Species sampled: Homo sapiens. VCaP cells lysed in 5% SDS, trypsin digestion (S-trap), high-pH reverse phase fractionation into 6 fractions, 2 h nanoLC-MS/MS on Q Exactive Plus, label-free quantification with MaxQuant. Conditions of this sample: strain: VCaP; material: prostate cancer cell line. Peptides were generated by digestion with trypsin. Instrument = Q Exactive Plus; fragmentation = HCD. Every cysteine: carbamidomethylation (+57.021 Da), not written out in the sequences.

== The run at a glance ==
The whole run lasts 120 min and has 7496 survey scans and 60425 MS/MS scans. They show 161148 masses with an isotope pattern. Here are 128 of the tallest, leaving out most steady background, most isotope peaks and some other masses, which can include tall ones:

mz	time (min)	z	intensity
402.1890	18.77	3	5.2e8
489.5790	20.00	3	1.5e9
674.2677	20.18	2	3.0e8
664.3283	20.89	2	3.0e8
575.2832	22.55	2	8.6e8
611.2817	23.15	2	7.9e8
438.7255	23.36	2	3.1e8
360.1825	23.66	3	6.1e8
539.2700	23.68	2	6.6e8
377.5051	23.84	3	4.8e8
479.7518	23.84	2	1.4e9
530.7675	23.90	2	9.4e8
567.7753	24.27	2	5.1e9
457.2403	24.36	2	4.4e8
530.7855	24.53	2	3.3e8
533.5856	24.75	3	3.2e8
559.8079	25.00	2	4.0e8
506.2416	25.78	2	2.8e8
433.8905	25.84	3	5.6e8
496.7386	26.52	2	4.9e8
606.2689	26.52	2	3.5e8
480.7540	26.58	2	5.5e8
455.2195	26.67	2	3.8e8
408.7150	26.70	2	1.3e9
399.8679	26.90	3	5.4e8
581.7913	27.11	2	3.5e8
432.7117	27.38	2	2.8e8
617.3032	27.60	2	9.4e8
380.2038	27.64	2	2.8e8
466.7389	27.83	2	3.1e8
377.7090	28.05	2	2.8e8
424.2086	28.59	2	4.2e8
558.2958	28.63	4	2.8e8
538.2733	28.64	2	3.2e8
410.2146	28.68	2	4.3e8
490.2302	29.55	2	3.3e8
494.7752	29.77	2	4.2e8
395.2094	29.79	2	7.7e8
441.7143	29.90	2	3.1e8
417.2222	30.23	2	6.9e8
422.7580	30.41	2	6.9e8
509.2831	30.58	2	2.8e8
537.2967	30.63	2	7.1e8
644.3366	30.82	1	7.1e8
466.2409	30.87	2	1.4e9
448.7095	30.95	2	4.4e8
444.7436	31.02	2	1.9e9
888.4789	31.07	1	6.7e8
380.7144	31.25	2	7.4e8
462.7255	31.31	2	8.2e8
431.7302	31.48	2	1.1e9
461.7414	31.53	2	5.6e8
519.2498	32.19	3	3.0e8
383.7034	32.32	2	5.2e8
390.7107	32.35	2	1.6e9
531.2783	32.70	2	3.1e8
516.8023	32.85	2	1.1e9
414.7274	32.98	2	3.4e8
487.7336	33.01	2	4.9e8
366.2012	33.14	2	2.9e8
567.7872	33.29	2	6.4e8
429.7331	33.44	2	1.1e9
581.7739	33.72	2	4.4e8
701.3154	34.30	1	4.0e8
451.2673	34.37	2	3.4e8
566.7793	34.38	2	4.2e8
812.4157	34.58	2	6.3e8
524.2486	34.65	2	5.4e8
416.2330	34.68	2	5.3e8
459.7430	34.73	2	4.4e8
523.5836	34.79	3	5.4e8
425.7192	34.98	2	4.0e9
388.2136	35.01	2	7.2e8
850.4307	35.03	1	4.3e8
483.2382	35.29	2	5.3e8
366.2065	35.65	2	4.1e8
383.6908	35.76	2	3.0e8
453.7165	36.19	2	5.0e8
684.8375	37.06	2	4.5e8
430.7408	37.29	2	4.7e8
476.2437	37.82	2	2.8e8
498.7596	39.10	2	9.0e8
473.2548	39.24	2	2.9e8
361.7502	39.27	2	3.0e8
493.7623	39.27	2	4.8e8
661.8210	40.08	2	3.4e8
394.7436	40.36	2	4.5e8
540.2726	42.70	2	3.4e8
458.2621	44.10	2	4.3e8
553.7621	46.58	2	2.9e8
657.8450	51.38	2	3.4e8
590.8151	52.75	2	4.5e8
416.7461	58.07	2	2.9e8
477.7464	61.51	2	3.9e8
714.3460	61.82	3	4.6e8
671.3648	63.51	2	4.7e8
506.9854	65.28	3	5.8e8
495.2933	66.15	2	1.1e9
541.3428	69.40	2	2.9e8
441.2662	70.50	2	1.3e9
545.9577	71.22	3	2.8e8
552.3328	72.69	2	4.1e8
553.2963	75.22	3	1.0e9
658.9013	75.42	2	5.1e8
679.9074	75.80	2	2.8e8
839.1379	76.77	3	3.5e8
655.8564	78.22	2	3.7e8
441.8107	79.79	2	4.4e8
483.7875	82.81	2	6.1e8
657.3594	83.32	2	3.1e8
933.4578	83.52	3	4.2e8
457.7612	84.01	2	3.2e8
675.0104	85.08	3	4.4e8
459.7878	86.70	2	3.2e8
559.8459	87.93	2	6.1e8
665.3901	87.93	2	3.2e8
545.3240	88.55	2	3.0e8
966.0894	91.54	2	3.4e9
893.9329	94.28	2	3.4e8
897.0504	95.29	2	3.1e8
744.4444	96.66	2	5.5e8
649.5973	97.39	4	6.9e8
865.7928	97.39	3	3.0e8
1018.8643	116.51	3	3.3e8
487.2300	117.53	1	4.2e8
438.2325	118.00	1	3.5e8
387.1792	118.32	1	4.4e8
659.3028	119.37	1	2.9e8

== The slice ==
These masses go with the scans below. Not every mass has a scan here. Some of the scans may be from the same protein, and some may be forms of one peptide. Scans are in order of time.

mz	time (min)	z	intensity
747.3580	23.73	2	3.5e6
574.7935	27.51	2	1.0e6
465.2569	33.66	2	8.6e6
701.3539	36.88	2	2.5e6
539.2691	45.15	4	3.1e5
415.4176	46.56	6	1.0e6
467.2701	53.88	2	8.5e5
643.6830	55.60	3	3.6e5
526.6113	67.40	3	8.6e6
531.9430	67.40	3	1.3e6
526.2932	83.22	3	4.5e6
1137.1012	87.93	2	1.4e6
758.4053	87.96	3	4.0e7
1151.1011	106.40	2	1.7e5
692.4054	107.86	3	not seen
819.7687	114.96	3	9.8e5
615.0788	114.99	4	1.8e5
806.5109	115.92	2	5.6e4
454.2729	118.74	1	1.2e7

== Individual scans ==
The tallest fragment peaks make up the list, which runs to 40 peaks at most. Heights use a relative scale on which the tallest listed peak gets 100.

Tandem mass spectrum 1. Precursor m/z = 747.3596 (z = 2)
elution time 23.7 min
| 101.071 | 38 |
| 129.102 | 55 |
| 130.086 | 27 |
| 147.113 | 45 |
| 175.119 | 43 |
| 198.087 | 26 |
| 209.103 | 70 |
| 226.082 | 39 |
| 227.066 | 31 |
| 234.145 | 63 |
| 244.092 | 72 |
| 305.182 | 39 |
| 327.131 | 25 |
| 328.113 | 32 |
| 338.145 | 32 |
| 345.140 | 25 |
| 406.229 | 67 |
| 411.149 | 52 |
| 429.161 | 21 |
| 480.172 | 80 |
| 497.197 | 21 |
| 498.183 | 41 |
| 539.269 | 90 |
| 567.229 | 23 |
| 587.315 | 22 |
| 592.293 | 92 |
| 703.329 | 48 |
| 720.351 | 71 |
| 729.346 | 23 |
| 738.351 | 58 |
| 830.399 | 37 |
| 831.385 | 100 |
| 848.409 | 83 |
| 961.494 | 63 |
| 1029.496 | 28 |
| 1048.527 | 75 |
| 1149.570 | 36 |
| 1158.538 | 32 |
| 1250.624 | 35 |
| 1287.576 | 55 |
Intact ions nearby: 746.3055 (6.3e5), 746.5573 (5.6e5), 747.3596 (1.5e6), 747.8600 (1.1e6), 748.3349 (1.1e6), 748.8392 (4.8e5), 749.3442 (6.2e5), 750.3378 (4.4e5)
Peak annotations: a1+ 101.071, y1-H2O+ 129.102, y1-NH3+ 130.086, y1+ 147.113, b2-H2O+ 226.082, b2-NH3+ 227.066, y2+ 234.145, b2+ 244.092, y3+ 305.182, b3-H2O+ 327.131, b3-NH3+ 328.113, b3+ 345.140, y4+ 406.229, b4-NH3+ 429.161, y6+ 592.293, y7-NH3+ 703.329, y7+ 720.351, p-H2O++ 738.351, y8-H2O+ 830.399, y8-NH3+ 831.385, y8+ 848.409, y9+ 961.494, y10+ 1048.527, y11+ 1149.570, y12+ 1250.624
Candidate peptides:
1. QDTTSIQQGETASK (confidence 0.99)
From: CMP-sialic acid transporter (SLC35A1, P78382)

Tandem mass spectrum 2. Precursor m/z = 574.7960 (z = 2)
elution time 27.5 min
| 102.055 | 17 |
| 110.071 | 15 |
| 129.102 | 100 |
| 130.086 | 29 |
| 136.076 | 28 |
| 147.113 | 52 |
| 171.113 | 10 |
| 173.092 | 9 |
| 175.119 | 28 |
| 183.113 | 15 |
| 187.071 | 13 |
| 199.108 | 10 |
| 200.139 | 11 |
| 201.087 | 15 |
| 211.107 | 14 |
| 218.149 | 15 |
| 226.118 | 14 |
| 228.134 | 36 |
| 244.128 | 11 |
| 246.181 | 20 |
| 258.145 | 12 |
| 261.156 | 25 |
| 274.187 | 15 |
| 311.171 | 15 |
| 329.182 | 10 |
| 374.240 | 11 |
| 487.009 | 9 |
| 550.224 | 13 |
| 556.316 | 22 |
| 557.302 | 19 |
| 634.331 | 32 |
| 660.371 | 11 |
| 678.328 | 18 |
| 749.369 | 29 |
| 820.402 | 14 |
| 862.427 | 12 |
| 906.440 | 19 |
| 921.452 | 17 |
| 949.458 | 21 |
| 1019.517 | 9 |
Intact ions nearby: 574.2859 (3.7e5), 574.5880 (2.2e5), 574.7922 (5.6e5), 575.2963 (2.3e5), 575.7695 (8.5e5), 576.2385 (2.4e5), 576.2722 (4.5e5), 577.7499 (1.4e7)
Peak annotations: immonium E 102.055, y1-H2O+ 129.102, y1-NH3+ 130.086, y1+ 147.113, a2+ 200.139, b2-NH3+ 211.107, internal TAA-H2O 226.118, b2+ 228.134, internal TAA 244.128, y2+ 246.181, b3-H2O+ 311.171, b3+ 329.182, y6+ 678.328, y7+ 749.369, y8+ 820.402, y9+ 921.452
Candidate peptides:
1. LNTAASTEDVK (confidence 0.99)
From: Zinc finger protein 746 (ZNF746, Q6NUN9)

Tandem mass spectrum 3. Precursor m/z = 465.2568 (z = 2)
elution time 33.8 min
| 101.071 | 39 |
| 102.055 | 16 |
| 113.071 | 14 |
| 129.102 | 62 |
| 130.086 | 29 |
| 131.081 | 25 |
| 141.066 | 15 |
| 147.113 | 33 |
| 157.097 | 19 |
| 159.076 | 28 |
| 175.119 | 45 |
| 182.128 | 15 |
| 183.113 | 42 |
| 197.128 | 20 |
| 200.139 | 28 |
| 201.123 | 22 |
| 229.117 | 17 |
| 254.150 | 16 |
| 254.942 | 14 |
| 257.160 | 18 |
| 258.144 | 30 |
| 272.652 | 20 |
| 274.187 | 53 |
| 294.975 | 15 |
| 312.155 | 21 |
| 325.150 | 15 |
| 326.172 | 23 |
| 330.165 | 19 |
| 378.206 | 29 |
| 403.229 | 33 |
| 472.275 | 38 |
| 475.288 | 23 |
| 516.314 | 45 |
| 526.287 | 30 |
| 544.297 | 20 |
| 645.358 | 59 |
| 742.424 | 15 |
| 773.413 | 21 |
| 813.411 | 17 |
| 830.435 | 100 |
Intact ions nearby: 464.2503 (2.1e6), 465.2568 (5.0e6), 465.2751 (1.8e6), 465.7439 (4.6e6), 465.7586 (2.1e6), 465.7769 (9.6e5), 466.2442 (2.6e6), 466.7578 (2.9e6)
Peak annotations: immonium Q 101.071, immonium E 102.055, a2+ 129.102, b2+ 157.097, y1+ 175.119, internal EV-CO 201.123, internal EV 229.117, a3+ 257.160, y2+ 274.187, y6-H2O++ 378.206, y3+ 403.229, y4+ 516.314, y5+ 645.358, y6+ 773.413, y7-NH3+ 813.411, y7+ 830.435
Candidate peptides:
1. VGQEIEVR (confidence 0.99)
From: Eukaryotic translation initiation factor 2 subunit 3 (EIF2S3, P41091)

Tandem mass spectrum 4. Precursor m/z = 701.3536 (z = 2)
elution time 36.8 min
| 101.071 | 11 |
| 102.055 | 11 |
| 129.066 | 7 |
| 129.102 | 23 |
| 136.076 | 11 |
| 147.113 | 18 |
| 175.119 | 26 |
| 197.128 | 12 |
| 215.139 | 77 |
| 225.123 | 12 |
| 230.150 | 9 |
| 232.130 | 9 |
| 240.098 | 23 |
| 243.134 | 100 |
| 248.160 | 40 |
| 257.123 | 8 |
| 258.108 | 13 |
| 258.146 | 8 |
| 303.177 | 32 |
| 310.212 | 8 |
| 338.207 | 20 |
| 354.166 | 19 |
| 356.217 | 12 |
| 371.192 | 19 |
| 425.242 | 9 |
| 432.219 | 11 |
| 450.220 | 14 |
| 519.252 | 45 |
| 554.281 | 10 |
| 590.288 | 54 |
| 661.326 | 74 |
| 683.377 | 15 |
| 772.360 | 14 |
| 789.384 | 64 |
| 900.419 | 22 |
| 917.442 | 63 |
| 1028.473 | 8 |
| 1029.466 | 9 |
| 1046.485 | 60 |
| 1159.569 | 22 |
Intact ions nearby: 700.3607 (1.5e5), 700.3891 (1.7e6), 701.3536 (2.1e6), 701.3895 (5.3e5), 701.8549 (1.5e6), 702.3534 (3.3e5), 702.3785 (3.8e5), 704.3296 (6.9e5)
Peak annotations: immonium Q 101.071, a1+ 102.055, y1+ 175.119, a2+ 215.139, b2-H2O+ 225.123, internal EQ-H2O 240.098, b2+ 243.134, internal QQ 257.123, internal EQ 258.108, y2+ 303.177, b3-H2O+ 338.207, b3+ 356.217, internal LEQ 371.192, y3+ 432.219, y8-H2O++ 450.220, y4+ 519.252, y5+ 590.288, y6+ 661.326, y7-NH3+ 772.360, y7+ 789.384, y8-NH3+ 900.419, y8+ 917.442, y9-H2O+ 1028.473, y9-NH3+ 1029.466, y9+ 1046.485, y10+ 1159.569
Candidate peptides:
1. ELLEQQAASEQR (confidence 0.99)
From: Pleckstrin homology-like domain family B member 3 (PHLDB3, Q6NSJ2)

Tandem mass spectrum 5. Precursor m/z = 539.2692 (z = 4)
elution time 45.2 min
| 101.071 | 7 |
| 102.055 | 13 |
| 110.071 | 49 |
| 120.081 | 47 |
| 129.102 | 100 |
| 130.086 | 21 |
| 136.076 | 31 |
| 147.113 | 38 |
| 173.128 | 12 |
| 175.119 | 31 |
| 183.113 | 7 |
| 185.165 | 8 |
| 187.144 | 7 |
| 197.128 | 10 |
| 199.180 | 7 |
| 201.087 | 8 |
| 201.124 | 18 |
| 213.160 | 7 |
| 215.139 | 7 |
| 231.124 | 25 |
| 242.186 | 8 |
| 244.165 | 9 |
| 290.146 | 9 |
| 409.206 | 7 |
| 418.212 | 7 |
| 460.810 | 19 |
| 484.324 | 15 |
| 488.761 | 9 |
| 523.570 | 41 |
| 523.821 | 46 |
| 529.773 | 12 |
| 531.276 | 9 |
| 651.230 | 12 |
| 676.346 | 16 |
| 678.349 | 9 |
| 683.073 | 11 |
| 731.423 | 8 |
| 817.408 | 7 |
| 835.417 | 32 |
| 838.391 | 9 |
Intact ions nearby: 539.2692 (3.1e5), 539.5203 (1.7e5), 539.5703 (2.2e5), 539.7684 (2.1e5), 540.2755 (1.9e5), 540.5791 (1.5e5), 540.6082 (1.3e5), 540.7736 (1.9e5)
Peak annotations: immonium E 102.055, immonium H 110.071, immonium F 120.081, y1+ 175.119, y6+ 678.349, y15++ 838.391
Candidate peptides:
1. KNVHM[Oxidation]NDNVLHSAFEVGAR (confidence 0.55)
2. SLAPNRIVYCTMEVEGGEK isolated at M+1 (confidence 0.10)
Another sequence also explains some of the peaks.
From: GDP-L-fucose synthase (GFUS, Q13630), if the peptide is right

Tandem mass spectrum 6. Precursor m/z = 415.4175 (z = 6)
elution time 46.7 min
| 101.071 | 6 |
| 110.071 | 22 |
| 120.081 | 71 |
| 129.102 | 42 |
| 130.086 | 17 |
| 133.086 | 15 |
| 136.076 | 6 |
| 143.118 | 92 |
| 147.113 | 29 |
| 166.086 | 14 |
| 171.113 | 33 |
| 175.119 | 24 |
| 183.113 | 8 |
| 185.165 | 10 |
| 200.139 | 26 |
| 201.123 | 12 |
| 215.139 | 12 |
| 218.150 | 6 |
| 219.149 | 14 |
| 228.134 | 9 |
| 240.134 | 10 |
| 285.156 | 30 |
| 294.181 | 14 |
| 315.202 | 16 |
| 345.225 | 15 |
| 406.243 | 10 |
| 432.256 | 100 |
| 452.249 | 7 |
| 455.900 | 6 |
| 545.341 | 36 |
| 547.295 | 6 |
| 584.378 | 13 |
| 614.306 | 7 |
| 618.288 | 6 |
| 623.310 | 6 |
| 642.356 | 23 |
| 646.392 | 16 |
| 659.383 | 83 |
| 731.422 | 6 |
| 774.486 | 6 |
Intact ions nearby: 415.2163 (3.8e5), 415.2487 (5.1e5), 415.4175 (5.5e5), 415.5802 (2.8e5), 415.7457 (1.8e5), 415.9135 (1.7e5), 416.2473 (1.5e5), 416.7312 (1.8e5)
Peak annotations: none
Candidate peptides: none found

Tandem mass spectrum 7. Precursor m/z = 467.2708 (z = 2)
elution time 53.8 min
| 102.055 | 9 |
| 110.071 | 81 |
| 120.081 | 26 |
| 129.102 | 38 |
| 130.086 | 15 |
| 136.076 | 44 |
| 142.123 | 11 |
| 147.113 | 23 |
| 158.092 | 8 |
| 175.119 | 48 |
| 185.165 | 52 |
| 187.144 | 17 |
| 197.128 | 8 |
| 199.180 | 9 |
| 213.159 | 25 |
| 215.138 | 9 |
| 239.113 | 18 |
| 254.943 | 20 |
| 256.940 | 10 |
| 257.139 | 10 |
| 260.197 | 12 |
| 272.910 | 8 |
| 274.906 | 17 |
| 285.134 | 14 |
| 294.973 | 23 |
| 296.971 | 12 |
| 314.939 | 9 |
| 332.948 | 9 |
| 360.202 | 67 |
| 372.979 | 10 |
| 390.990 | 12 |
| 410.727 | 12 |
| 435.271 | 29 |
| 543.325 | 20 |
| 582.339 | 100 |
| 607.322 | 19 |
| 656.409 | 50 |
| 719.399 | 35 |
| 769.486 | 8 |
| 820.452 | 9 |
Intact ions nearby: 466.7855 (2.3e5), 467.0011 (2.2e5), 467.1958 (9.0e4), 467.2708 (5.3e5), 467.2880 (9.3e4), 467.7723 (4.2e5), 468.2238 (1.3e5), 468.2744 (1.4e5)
Peak annotations: immonium H 110.071, immonium F 120.081, y1-NH3+ 158.092, y1+ 175.119, a2+ 187.144, b2-H2O+ 197.128, b2+ 215.138, internal TH 239.113, internal HF-CO 257.139, internal HF 285.134, y5++ 360.202, y6++ 410.727, y3+ 435.271, y4+ 582.339, y5+ 719.399, y6+ 820.452
Candidate peptides:
1. LTHFFLR (confidence 0.99)
From: TLC domain-containing protein 1 (TLCD1, Q96CP7)

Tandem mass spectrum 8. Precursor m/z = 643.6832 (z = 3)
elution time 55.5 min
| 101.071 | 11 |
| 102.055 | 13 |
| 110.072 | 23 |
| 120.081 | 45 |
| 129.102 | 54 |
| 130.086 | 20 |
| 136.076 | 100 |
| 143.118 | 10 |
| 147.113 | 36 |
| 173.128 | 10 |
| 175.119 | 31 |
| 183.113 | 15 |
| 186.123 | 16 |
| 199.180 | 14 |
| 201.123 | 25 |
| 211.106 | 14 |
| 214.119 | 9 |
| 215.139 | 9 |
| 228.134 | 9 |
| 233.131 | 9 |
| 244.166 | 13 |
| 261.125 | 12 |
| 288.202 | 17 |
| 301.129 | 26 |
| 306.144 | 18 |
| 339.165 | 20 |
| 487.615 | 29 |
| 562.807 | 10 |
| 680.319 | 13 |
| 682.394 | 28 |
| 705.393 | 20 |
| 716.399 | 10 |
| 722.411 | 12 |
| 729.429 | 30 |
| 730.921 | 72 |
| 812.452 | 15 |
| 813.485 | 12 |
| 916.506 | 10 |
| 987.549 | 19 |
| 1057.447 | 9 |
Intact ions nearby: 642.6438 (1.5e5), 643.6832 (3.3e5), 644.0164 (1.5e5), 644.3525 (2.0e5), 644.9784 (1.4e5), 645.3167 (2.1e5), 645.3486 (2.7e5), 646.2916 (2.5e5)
Peak annotations: immonium Q 101.071, immonium Y 136.076, y1+ 175.119, b3+ 306.144, y12++ 682.394, y13-NH3++ 722.411, y13++ 730.921, y14++ 812.452
Candidate peptides:
1. AAYYPPSQIAQLR[Methyl]PSPR (confidence 0.35)
From: Polyadenylate-binding protein 1 (PABPC1, P11940), if the peptide is right

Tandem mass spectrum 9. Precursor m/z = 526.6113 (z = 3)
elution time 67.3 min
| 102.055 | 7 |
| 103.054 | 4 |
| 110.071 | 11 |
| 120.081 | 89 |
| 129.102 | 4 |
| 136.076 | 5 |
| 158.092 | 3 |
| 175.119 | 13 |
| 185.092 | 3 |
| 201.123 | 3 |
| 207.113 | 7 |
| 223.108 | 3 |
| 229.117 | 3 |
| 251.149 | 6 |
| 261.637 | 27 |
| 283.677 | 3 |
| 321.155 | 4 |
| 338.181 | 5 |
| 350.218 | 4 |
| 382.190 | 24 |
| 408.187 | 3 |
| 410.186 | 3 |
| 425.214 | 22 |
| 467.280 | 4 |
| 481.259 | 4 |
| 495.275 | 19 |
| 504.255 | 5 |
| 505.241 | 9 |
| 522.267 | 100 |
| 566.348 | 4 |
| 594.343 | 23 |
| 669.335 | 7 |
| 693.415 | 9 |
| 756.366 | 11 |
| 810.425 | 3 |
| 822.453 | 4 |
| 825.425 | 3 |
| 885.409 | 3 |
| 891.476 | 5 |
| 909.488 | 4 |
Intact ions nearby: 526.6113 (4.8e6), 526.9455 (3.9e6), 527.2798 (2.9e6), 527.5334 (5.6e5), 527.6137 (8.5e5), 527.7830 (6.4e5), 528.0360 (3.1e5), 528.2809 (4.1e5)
Peak annotations: immonium E 102.055, immonium H 110.071, immonium F 120.081, immonium Y 136.076, y1-NH3+ 158.092, y1+ 175.119, internal PS 185.092, internal VE-CO 201.123, internal VE 229.117, internal HL 251.149, y4++ 261.637, y2-NH3+ 321.155, y2+ 338.181, internal HLV 350.218, b3+ 382.190, y3-NH3+ 408.187, y3+ 425.214, a4+ 467.280, internal MHLV 481.259, b4+ 495.275, y4-H2O+ 504.255, y4-NH3+ 505.241, y4+ 522.267, a5+ 566.348, b5+ 594.343, y5+ 669.335, b6+ 693.415, y6+ 756.366, b7+ 822.453, y7+ 885.409, b8-H2O+ 891.476, b8+ 909.488
Candidate peptides:
1. LMHLVVESFPSYR (confidence 0.99)
From: Queuosine 5'-phosphate N-glycosylase/hydrolase (QNG1, Q5T6V5)

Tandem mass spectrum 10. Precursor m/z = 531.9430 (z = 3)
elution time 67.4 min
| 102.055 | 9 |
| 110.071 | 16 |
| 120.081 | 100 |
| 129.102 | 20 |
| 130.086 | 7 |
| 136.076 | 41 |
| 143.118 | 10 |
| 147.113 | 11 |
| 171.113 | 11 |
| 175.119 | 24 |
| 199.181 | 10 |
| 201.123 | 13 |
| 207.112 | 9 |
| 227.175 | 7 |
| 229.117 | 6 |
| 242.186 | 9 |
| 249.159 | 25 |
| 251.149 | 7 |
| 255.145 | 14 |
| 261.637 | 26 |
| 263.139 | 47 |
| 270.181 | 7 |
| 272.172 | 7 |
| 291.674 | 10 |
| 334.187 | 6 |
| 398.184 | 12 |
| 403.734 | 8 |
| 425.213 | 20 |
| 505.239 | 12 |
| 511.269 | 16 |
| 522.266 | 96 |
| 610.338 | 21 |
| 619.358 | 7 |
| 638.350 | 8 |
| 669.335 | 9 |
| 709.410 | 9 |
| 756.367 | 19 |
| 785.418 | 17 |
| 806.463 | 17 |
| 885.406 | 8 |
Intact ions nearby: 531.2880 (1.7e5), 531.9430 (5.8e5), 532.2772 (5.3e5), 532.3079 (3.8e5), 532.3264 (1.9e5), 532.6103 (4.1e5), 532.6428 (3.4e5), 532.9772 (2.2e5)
Against scan 9, the neutral mass is about 16.00 Da heavier. The peaks in common include scan 9's y1+, y3+, y4+, y4++, y5+, y6+ and y7+. Shifted by that mass: that scan's b3+ to 398.184, b4+ to 511.269, b5+ to 610.338, b6+ to 709.410.
Peak annotations: immonium E 102.055, immonium H 110.071, immonium F 120.081, immonium Y 136.076, y1+ 175.119, internal VE-CO 201.123, internal VE 229.117, internal HL 251.149, y4++ 261.637, b3-CH4SO+ 334.187, b3+ 398.184, y3+ 425.213, y4-NH3+ 505.239, b4+ 511.269, y4+ 522.266, b5+ 610.338, y5+ 669.335, b6+ 709.410, y6+ 756.367, y7+ 885.406
Candidate peptides:
1. LM[Oxidation]HLVVESFPSYR (confidence 0.99)
From: Queuosine 5'-phosphate N-glycosylase/hydrolase (QNG1, Q5T6V5)

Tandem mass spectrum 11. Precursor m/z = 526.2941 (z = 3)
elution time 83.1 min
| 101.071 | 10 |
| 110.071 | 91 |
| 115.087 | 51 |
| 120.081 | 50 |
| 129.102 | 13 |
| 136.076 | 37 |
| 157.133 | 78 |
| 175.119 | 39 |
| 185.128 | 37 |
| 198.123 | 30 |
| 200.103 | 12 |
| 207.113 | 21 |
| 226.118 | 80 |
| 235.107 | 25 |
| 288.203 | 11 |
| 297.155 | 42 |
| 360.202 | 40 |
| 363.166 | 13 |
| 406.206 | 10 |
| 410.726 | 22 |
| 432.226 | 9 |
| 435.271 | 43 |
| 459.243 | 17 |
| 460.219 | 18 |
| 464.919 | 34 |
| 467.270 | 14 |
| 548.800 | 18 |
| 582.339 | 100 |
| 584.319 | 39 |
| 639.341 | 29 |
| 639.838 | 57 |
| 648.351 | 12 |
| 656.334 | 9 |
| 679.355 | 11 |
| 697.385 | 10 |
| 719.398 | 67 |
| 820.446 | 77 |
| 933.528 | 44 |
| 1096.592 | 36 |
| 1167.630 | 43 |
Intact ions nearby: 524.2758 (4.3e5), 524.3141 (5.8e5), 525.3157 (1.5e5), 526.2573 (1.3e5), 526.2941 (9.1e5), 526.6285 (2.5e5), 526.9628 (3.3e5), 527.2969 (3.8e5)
Compared with scan 7, this peptide measures about 643.33 Da heavier. Recurring here: that scan's y1+, y3+, y4+, y5+, y5++, y6+ and y6++.
Peak annotations: immonium Q 101.071, immonium H 110.071, immonium F 120.081, immonium Y 136.076, a2+ 157.133, y1+ 175.119, b2+ 185.128, internal PQ-CO 198.123, internal QA 200.103, internal AY-CO 207.113, internal PQ 226.118, internal AY 235.107, y2+ 288.203, internal APQ 297.155, y5++ 360.202, internal QAY 363.166, y6++ 410.726, y3+ 435.271, internal PQAY 460.219, y11+++ 464.919, y7++ 467.270, y8++ 548.800, y4+ 582.339, y9++ 584.319, y10-H2O++ 639.341, y10-NH3++ 639.838, y10++ 648.351, y5+ 719.398, y6+ 820.446, y7+ 933.528, y8+ 1096.592, y9+ 1167.630
Candidate peptides:
1. LAPQAYLTHFFLR (confidence 0.99)
From: TLC domain-containing protein 1 (TLCD1, Q96CP7)

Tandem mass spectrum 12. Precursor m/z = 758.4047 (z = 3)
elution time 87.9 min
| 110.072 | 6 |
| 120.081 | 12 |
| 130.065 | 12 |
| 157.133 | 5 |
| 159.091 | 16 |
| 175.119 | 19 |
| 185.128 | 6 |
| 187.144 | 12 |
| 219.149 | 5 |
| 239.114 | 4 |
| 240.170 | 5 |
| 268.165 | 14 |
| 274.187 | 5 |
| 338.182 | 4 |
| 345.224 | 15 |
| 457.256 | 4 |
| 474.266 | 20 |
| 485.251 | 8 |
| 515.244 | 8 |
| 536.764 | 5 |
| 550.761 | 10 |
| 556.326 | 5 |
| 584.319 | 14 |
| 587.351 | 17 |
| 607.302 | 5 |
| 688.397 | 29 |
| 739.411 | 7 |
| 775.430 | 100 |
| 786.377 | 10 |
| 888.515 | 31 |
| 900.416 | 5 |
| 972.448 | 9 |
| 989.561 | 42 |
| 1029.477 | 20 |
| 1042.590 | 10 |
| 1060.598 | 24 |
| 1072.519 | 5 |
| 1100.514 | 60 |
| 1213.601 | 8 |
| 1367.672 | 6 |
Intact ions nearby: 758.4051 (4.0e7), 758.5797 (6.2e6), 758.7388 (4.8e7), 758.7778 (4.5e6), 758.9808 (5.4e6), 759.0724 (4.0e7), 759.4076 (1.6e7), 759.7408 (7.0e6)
Peak annotations: immonium H 110.072, immonium F 120.081, internal AL-CO 157.133, immonium W 159.091, y1+ 175.119, internal AL 185.128, a2+ 219.149, internal TH 239.114, y2+ 274.187, internal VTH 338.182, y3+ 345.224, a4+ 457.256, y4+ 474.266, b4+ 485.251, b9++ 515.244, b10++ 550.761, a5+ 556.326, b5+ 584.319, y5+ 587.351, b11++ 607.302, y6+ 688.397, y7+ 775.430, b7+ 786.377, y8+ 888.515, b8+ 972.448, y9+ 989.561, b9+ 1029.477, y10-H2O+ 1042.590, y10+ 1060.598, a10+ 1072.519, b10+ 1100.514, b11+ 1213.601, b13-H2O+ 1367.672
Candidate peptides:
1. FVTHVSDWGALATISTLEAVR (confidence 0.99)
From: Protein CREG1 (CREG1, O75629)

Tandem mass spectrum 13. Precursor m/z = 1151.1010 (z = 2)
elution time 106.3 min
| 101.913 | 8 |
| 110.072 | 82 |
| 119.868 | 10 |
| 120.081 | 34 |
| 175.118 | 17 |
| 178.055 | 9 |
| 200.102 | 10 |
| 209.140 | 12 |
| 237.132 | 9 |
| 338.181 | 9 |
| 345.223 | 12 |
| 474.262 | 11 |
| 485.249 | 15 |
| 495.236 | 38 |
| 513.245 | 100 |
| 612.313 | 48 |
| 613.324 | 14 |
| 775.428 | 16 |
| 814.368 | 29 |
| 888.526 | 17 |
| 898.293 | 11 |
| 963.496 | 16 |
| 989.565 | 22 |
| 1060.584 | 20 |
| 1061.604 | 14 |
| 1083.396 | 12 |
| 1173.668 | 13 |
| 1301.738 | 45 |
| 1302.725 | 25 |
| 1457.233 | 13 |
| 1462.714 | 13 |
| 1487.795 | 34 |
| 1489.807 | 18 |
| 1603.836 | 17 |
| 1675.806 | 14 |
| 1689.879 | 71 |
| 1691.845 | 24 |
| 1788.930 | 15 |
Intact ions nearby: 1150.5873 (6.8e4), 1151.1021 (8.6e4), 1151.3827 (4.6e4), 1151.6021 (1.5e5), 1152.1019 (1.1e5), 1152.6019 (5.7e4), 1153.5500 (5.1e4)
Against scan 12, this peptide measures about 28.00 Da heavier. Shared peaks include that scan's y1+, y3+, y4+, y7+, y8+, y9+ and y10+. Moved by the same mass: that scan's b4+ to 513.245, b5+ to 612.313, b7+ to 814.368.
Peak annotations: immonium H 110.072, immonium F 120.081, y1+ 175.118, internal HV-CO 209.140, internal HV 237.132, internal VTH 338.181, y3+ 345.223, y4+ 474.262, a4+ 485.249, b4-H2O+ 495.236, b4+ 513.245, b5+ 612.313, y7+ 775.428, b7+ 814.368, y8+ 888.526, y18++ 963.496, y9+ 989.565, y10+ 1060.584, y11+ 1173.668, y13+ 1301.738, y14+ 1487.795, y16+ 1689.879, y17+ 1788.930
Candidate peptides:
1. [Formyl]-FVTHVSDWGALATISTLEAVR (confidence 0.90)
From: Protein CREG1 (CREG1, O75629)

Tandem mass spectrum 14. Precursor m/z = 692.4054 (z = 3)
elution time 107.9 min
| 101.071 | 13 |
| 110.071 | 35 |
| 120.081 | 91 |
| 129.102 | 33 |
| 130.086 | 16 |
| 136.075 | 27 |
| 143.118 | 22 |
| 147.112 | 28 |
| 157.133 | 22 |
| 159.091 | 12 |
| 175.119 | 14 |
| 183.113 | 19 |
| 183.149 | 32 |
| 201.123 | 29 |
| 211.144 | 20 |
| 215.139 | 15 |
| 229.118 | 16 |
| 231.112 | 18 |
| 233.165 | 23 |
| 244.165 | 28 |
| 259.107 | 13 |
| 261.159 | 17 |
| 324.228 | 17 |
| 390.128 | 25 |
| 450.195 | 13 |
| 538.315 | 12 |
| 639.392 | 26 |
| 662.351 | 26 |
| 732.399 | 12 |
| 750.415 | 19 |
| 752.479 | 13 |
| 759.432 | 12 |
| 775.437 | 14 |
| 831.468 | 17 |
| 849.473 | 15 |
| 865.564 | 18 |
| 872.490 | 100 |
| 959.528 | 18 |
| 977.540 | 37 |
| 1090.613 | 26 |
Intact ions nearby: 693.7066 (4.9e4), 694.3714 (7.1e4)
Peak annotations: immonium Q 101.071, immonium H 110.071, y1-H2O+ 129.102, y1-NH3+ 130.086, y1+ 147.112, internal IP-CO 183.149, a2+ 201.123, internal IP 211.144, b2+ 229.118, internal LIP 324.228, y4+ 450.195, y6+ 662.351, b7-H2O+ 732.399, b7+ 750.415, y7+ 775.437, b8-H2O+ 831.468, b8+ 849.473, y8+ 872.490, b9-H2O+ 959.528, b9+ 977.540, b10+ 1090.613
Candidate peptides:
1. EVLASHLVQLIPILVN[Deamidated]GMK (confidence 0.95)
From: Transportin-2 (TNPO2, O14787)

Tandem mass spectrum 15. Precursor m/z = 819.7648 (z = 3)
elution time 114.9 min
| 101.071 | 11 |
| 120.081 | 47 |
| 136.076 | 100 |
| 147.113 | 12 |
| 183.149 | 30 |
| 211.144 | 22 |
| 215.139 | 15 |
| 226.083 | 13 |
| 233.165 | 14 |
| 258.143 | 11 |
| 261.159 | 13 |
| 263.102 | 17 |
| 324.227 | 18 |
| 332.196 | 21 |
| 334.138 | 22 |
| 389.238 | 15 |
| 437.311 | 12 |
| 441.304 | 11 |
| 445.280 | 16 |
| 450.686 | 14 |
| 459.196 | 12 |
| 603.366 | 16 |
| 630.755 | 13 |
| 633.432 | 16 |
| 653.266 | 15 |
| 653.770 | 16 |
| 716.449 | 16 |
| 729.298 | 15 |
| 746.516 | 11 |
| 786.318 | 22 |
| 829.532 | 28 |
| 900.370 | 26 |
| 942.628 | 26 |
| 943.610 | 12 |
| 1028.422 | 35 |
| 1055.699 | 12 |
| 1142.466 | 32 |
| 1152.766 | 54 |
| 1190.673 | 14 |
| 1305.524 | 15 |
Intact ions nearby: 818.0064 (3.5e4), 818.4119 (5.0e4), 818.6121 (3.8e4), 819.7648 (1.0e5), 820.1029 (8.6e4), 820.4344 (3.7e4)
Peak annotations: immonium Q 101.071, immonium F 120.081, immonium Y 136.076, y1+ 147.113, internal PL-CO 183.149, internal PL 211.144, internal LT 215.139, a2+ 233.165, y2-H2O+ 258.143, b2+ 261.159, internal PLL 324.227, y3+ 389.238, internal PLLL 437.311, internal LLLT 441.304, y5+ 603.366, y6+ 716.449, b6+ 729.298, b7+ 786.318, y7+ 829.532, b8+ 900.370, y8+ 942.628, b9+ 1028.422, y9+ 1055.699, b10+ 1142.466, y10+ 1152.766, b11+ 1305.524
Candidate peptides:
1. FLESVEGNQNYPLLLLTLLEK plus an aluminium ion in place of three protons (+23.958 Da), site not determined (confidence 0.90)
From: Exportin-2 (CSE1L, P55060)

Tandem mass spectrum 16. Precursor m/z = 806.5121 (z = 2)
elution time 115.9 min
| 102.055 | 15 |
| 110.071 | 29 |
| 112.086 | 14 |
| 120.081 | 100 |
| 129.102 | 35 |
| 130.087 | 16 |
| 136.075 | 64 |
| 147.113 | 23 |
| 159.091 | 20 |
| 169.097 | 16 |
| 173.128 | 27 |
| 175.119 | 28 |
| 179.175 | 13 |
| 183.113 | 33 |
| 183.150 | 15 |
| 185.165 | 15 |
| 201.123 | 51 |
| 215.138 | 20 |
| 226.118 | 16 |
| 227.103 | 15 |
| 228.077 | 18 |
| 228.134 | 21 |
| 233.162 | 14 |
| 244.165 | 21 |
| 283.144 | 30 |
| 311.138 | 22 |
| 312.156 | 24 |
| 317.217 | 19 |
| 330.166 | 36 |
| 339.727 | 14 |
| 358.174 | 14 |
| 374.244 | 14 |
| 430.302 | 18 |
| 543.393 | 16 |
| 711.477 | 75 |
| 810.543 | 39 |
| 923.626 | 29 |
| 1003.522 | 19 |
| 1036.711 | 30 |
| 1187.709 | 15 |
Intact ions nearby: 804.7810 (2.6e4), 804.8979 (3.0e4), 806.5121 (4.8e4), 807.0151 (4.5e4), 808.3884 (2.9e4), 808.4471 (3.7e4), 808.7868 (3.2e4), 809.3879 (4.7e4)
Peak annotations: immonium E 102.055, immonium F 120.081, y1-H2O+ 129.102, y1-NH3+ 130.087, y1+ 147.113, internal PA 169.097, a2+ 173.128, b2-H2O+ 183.113, b2+ 201.123, b3-H2O+ 312.156, y3+ 317.217, b3+ 330.166, internal FIL 374.244, y4+ 430.302, y7+ 711.477, y8+ 810.543, y9+ 923.626, y10+ 1036.711
Candidate peptides:
1. VTEVFILVPALLGLK (confidence 0.99)
From: Solute carrier family 41 member 1 (SLC41A1, Q8IVJ1) (or a close relative)

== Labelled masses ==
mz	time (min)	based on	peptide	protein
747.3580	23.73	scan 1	QDTTSIQQGETASK	SLC35A1
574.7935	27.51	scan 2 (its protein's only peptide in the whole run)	LNTAASTEDVK	ZNF746 (rests on one peptide)
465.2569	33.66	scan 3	VGQEIEVR	EIF2S3
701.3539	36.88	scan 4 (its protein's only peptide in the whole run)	ELLEQQAASEQR	PHLDB3 (rests on one peptide)
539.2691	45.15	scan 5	KNVHM[Oxidation]NDNVLHSAFEVGAR (uncertain)	GFUS, if the peptide is right
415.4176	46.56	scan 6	not assigned	-
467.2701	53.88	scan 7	LTHFFLR	TLCD1
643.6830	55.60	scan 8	AAYYPPSQIAQLR[Methyl]PSPR (only a guess)	PABPC1, if the peptide is right
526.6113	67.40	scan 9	LMHLVVESFPSYR	QNG1
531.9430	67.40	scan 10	LM[Oxidation]HLVVESFPSYR	QNG1
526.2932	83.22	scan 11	LAPQAYLTHFFLR	TLCD1
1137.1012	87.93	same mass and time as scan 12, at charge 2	FVTHVSDWGALATISTLEAVR	CREG1
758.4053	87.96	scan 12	FVTHVSDWGALATISTLEAVR	CREG1
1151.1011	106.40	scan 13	[Formyl]-FVTHVSDWGALATISTLEAVR	CREG1
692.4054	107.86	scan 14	EVLASHLVQLIPILVN[Deamidated]GMK	TNPO2
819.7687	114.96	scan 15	FLESVEGNQNYPLLLLTLLEK + an aluminium ion in place of three protons (+23.958 Da) (site open)	CSE1L
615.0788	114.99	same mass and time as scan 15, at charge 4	FLESVEGNQNYPLLLLTLLEK with an aluminium ion in place of three protons (+23.958 Da) (unlocalised)	CSE1L
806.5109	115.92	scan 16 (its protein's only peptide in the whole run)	VTEVFILVPALLGLK	SLC41A1 (or a close relative) (rests on one peptide)
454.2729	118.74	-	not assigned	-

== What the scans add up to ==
- Scans 7 and 11: 2 peptides of TLC domain-containing protein 1 (TLCD1, Q96CP7). These scans cover residues 184-196 of its 247 residues.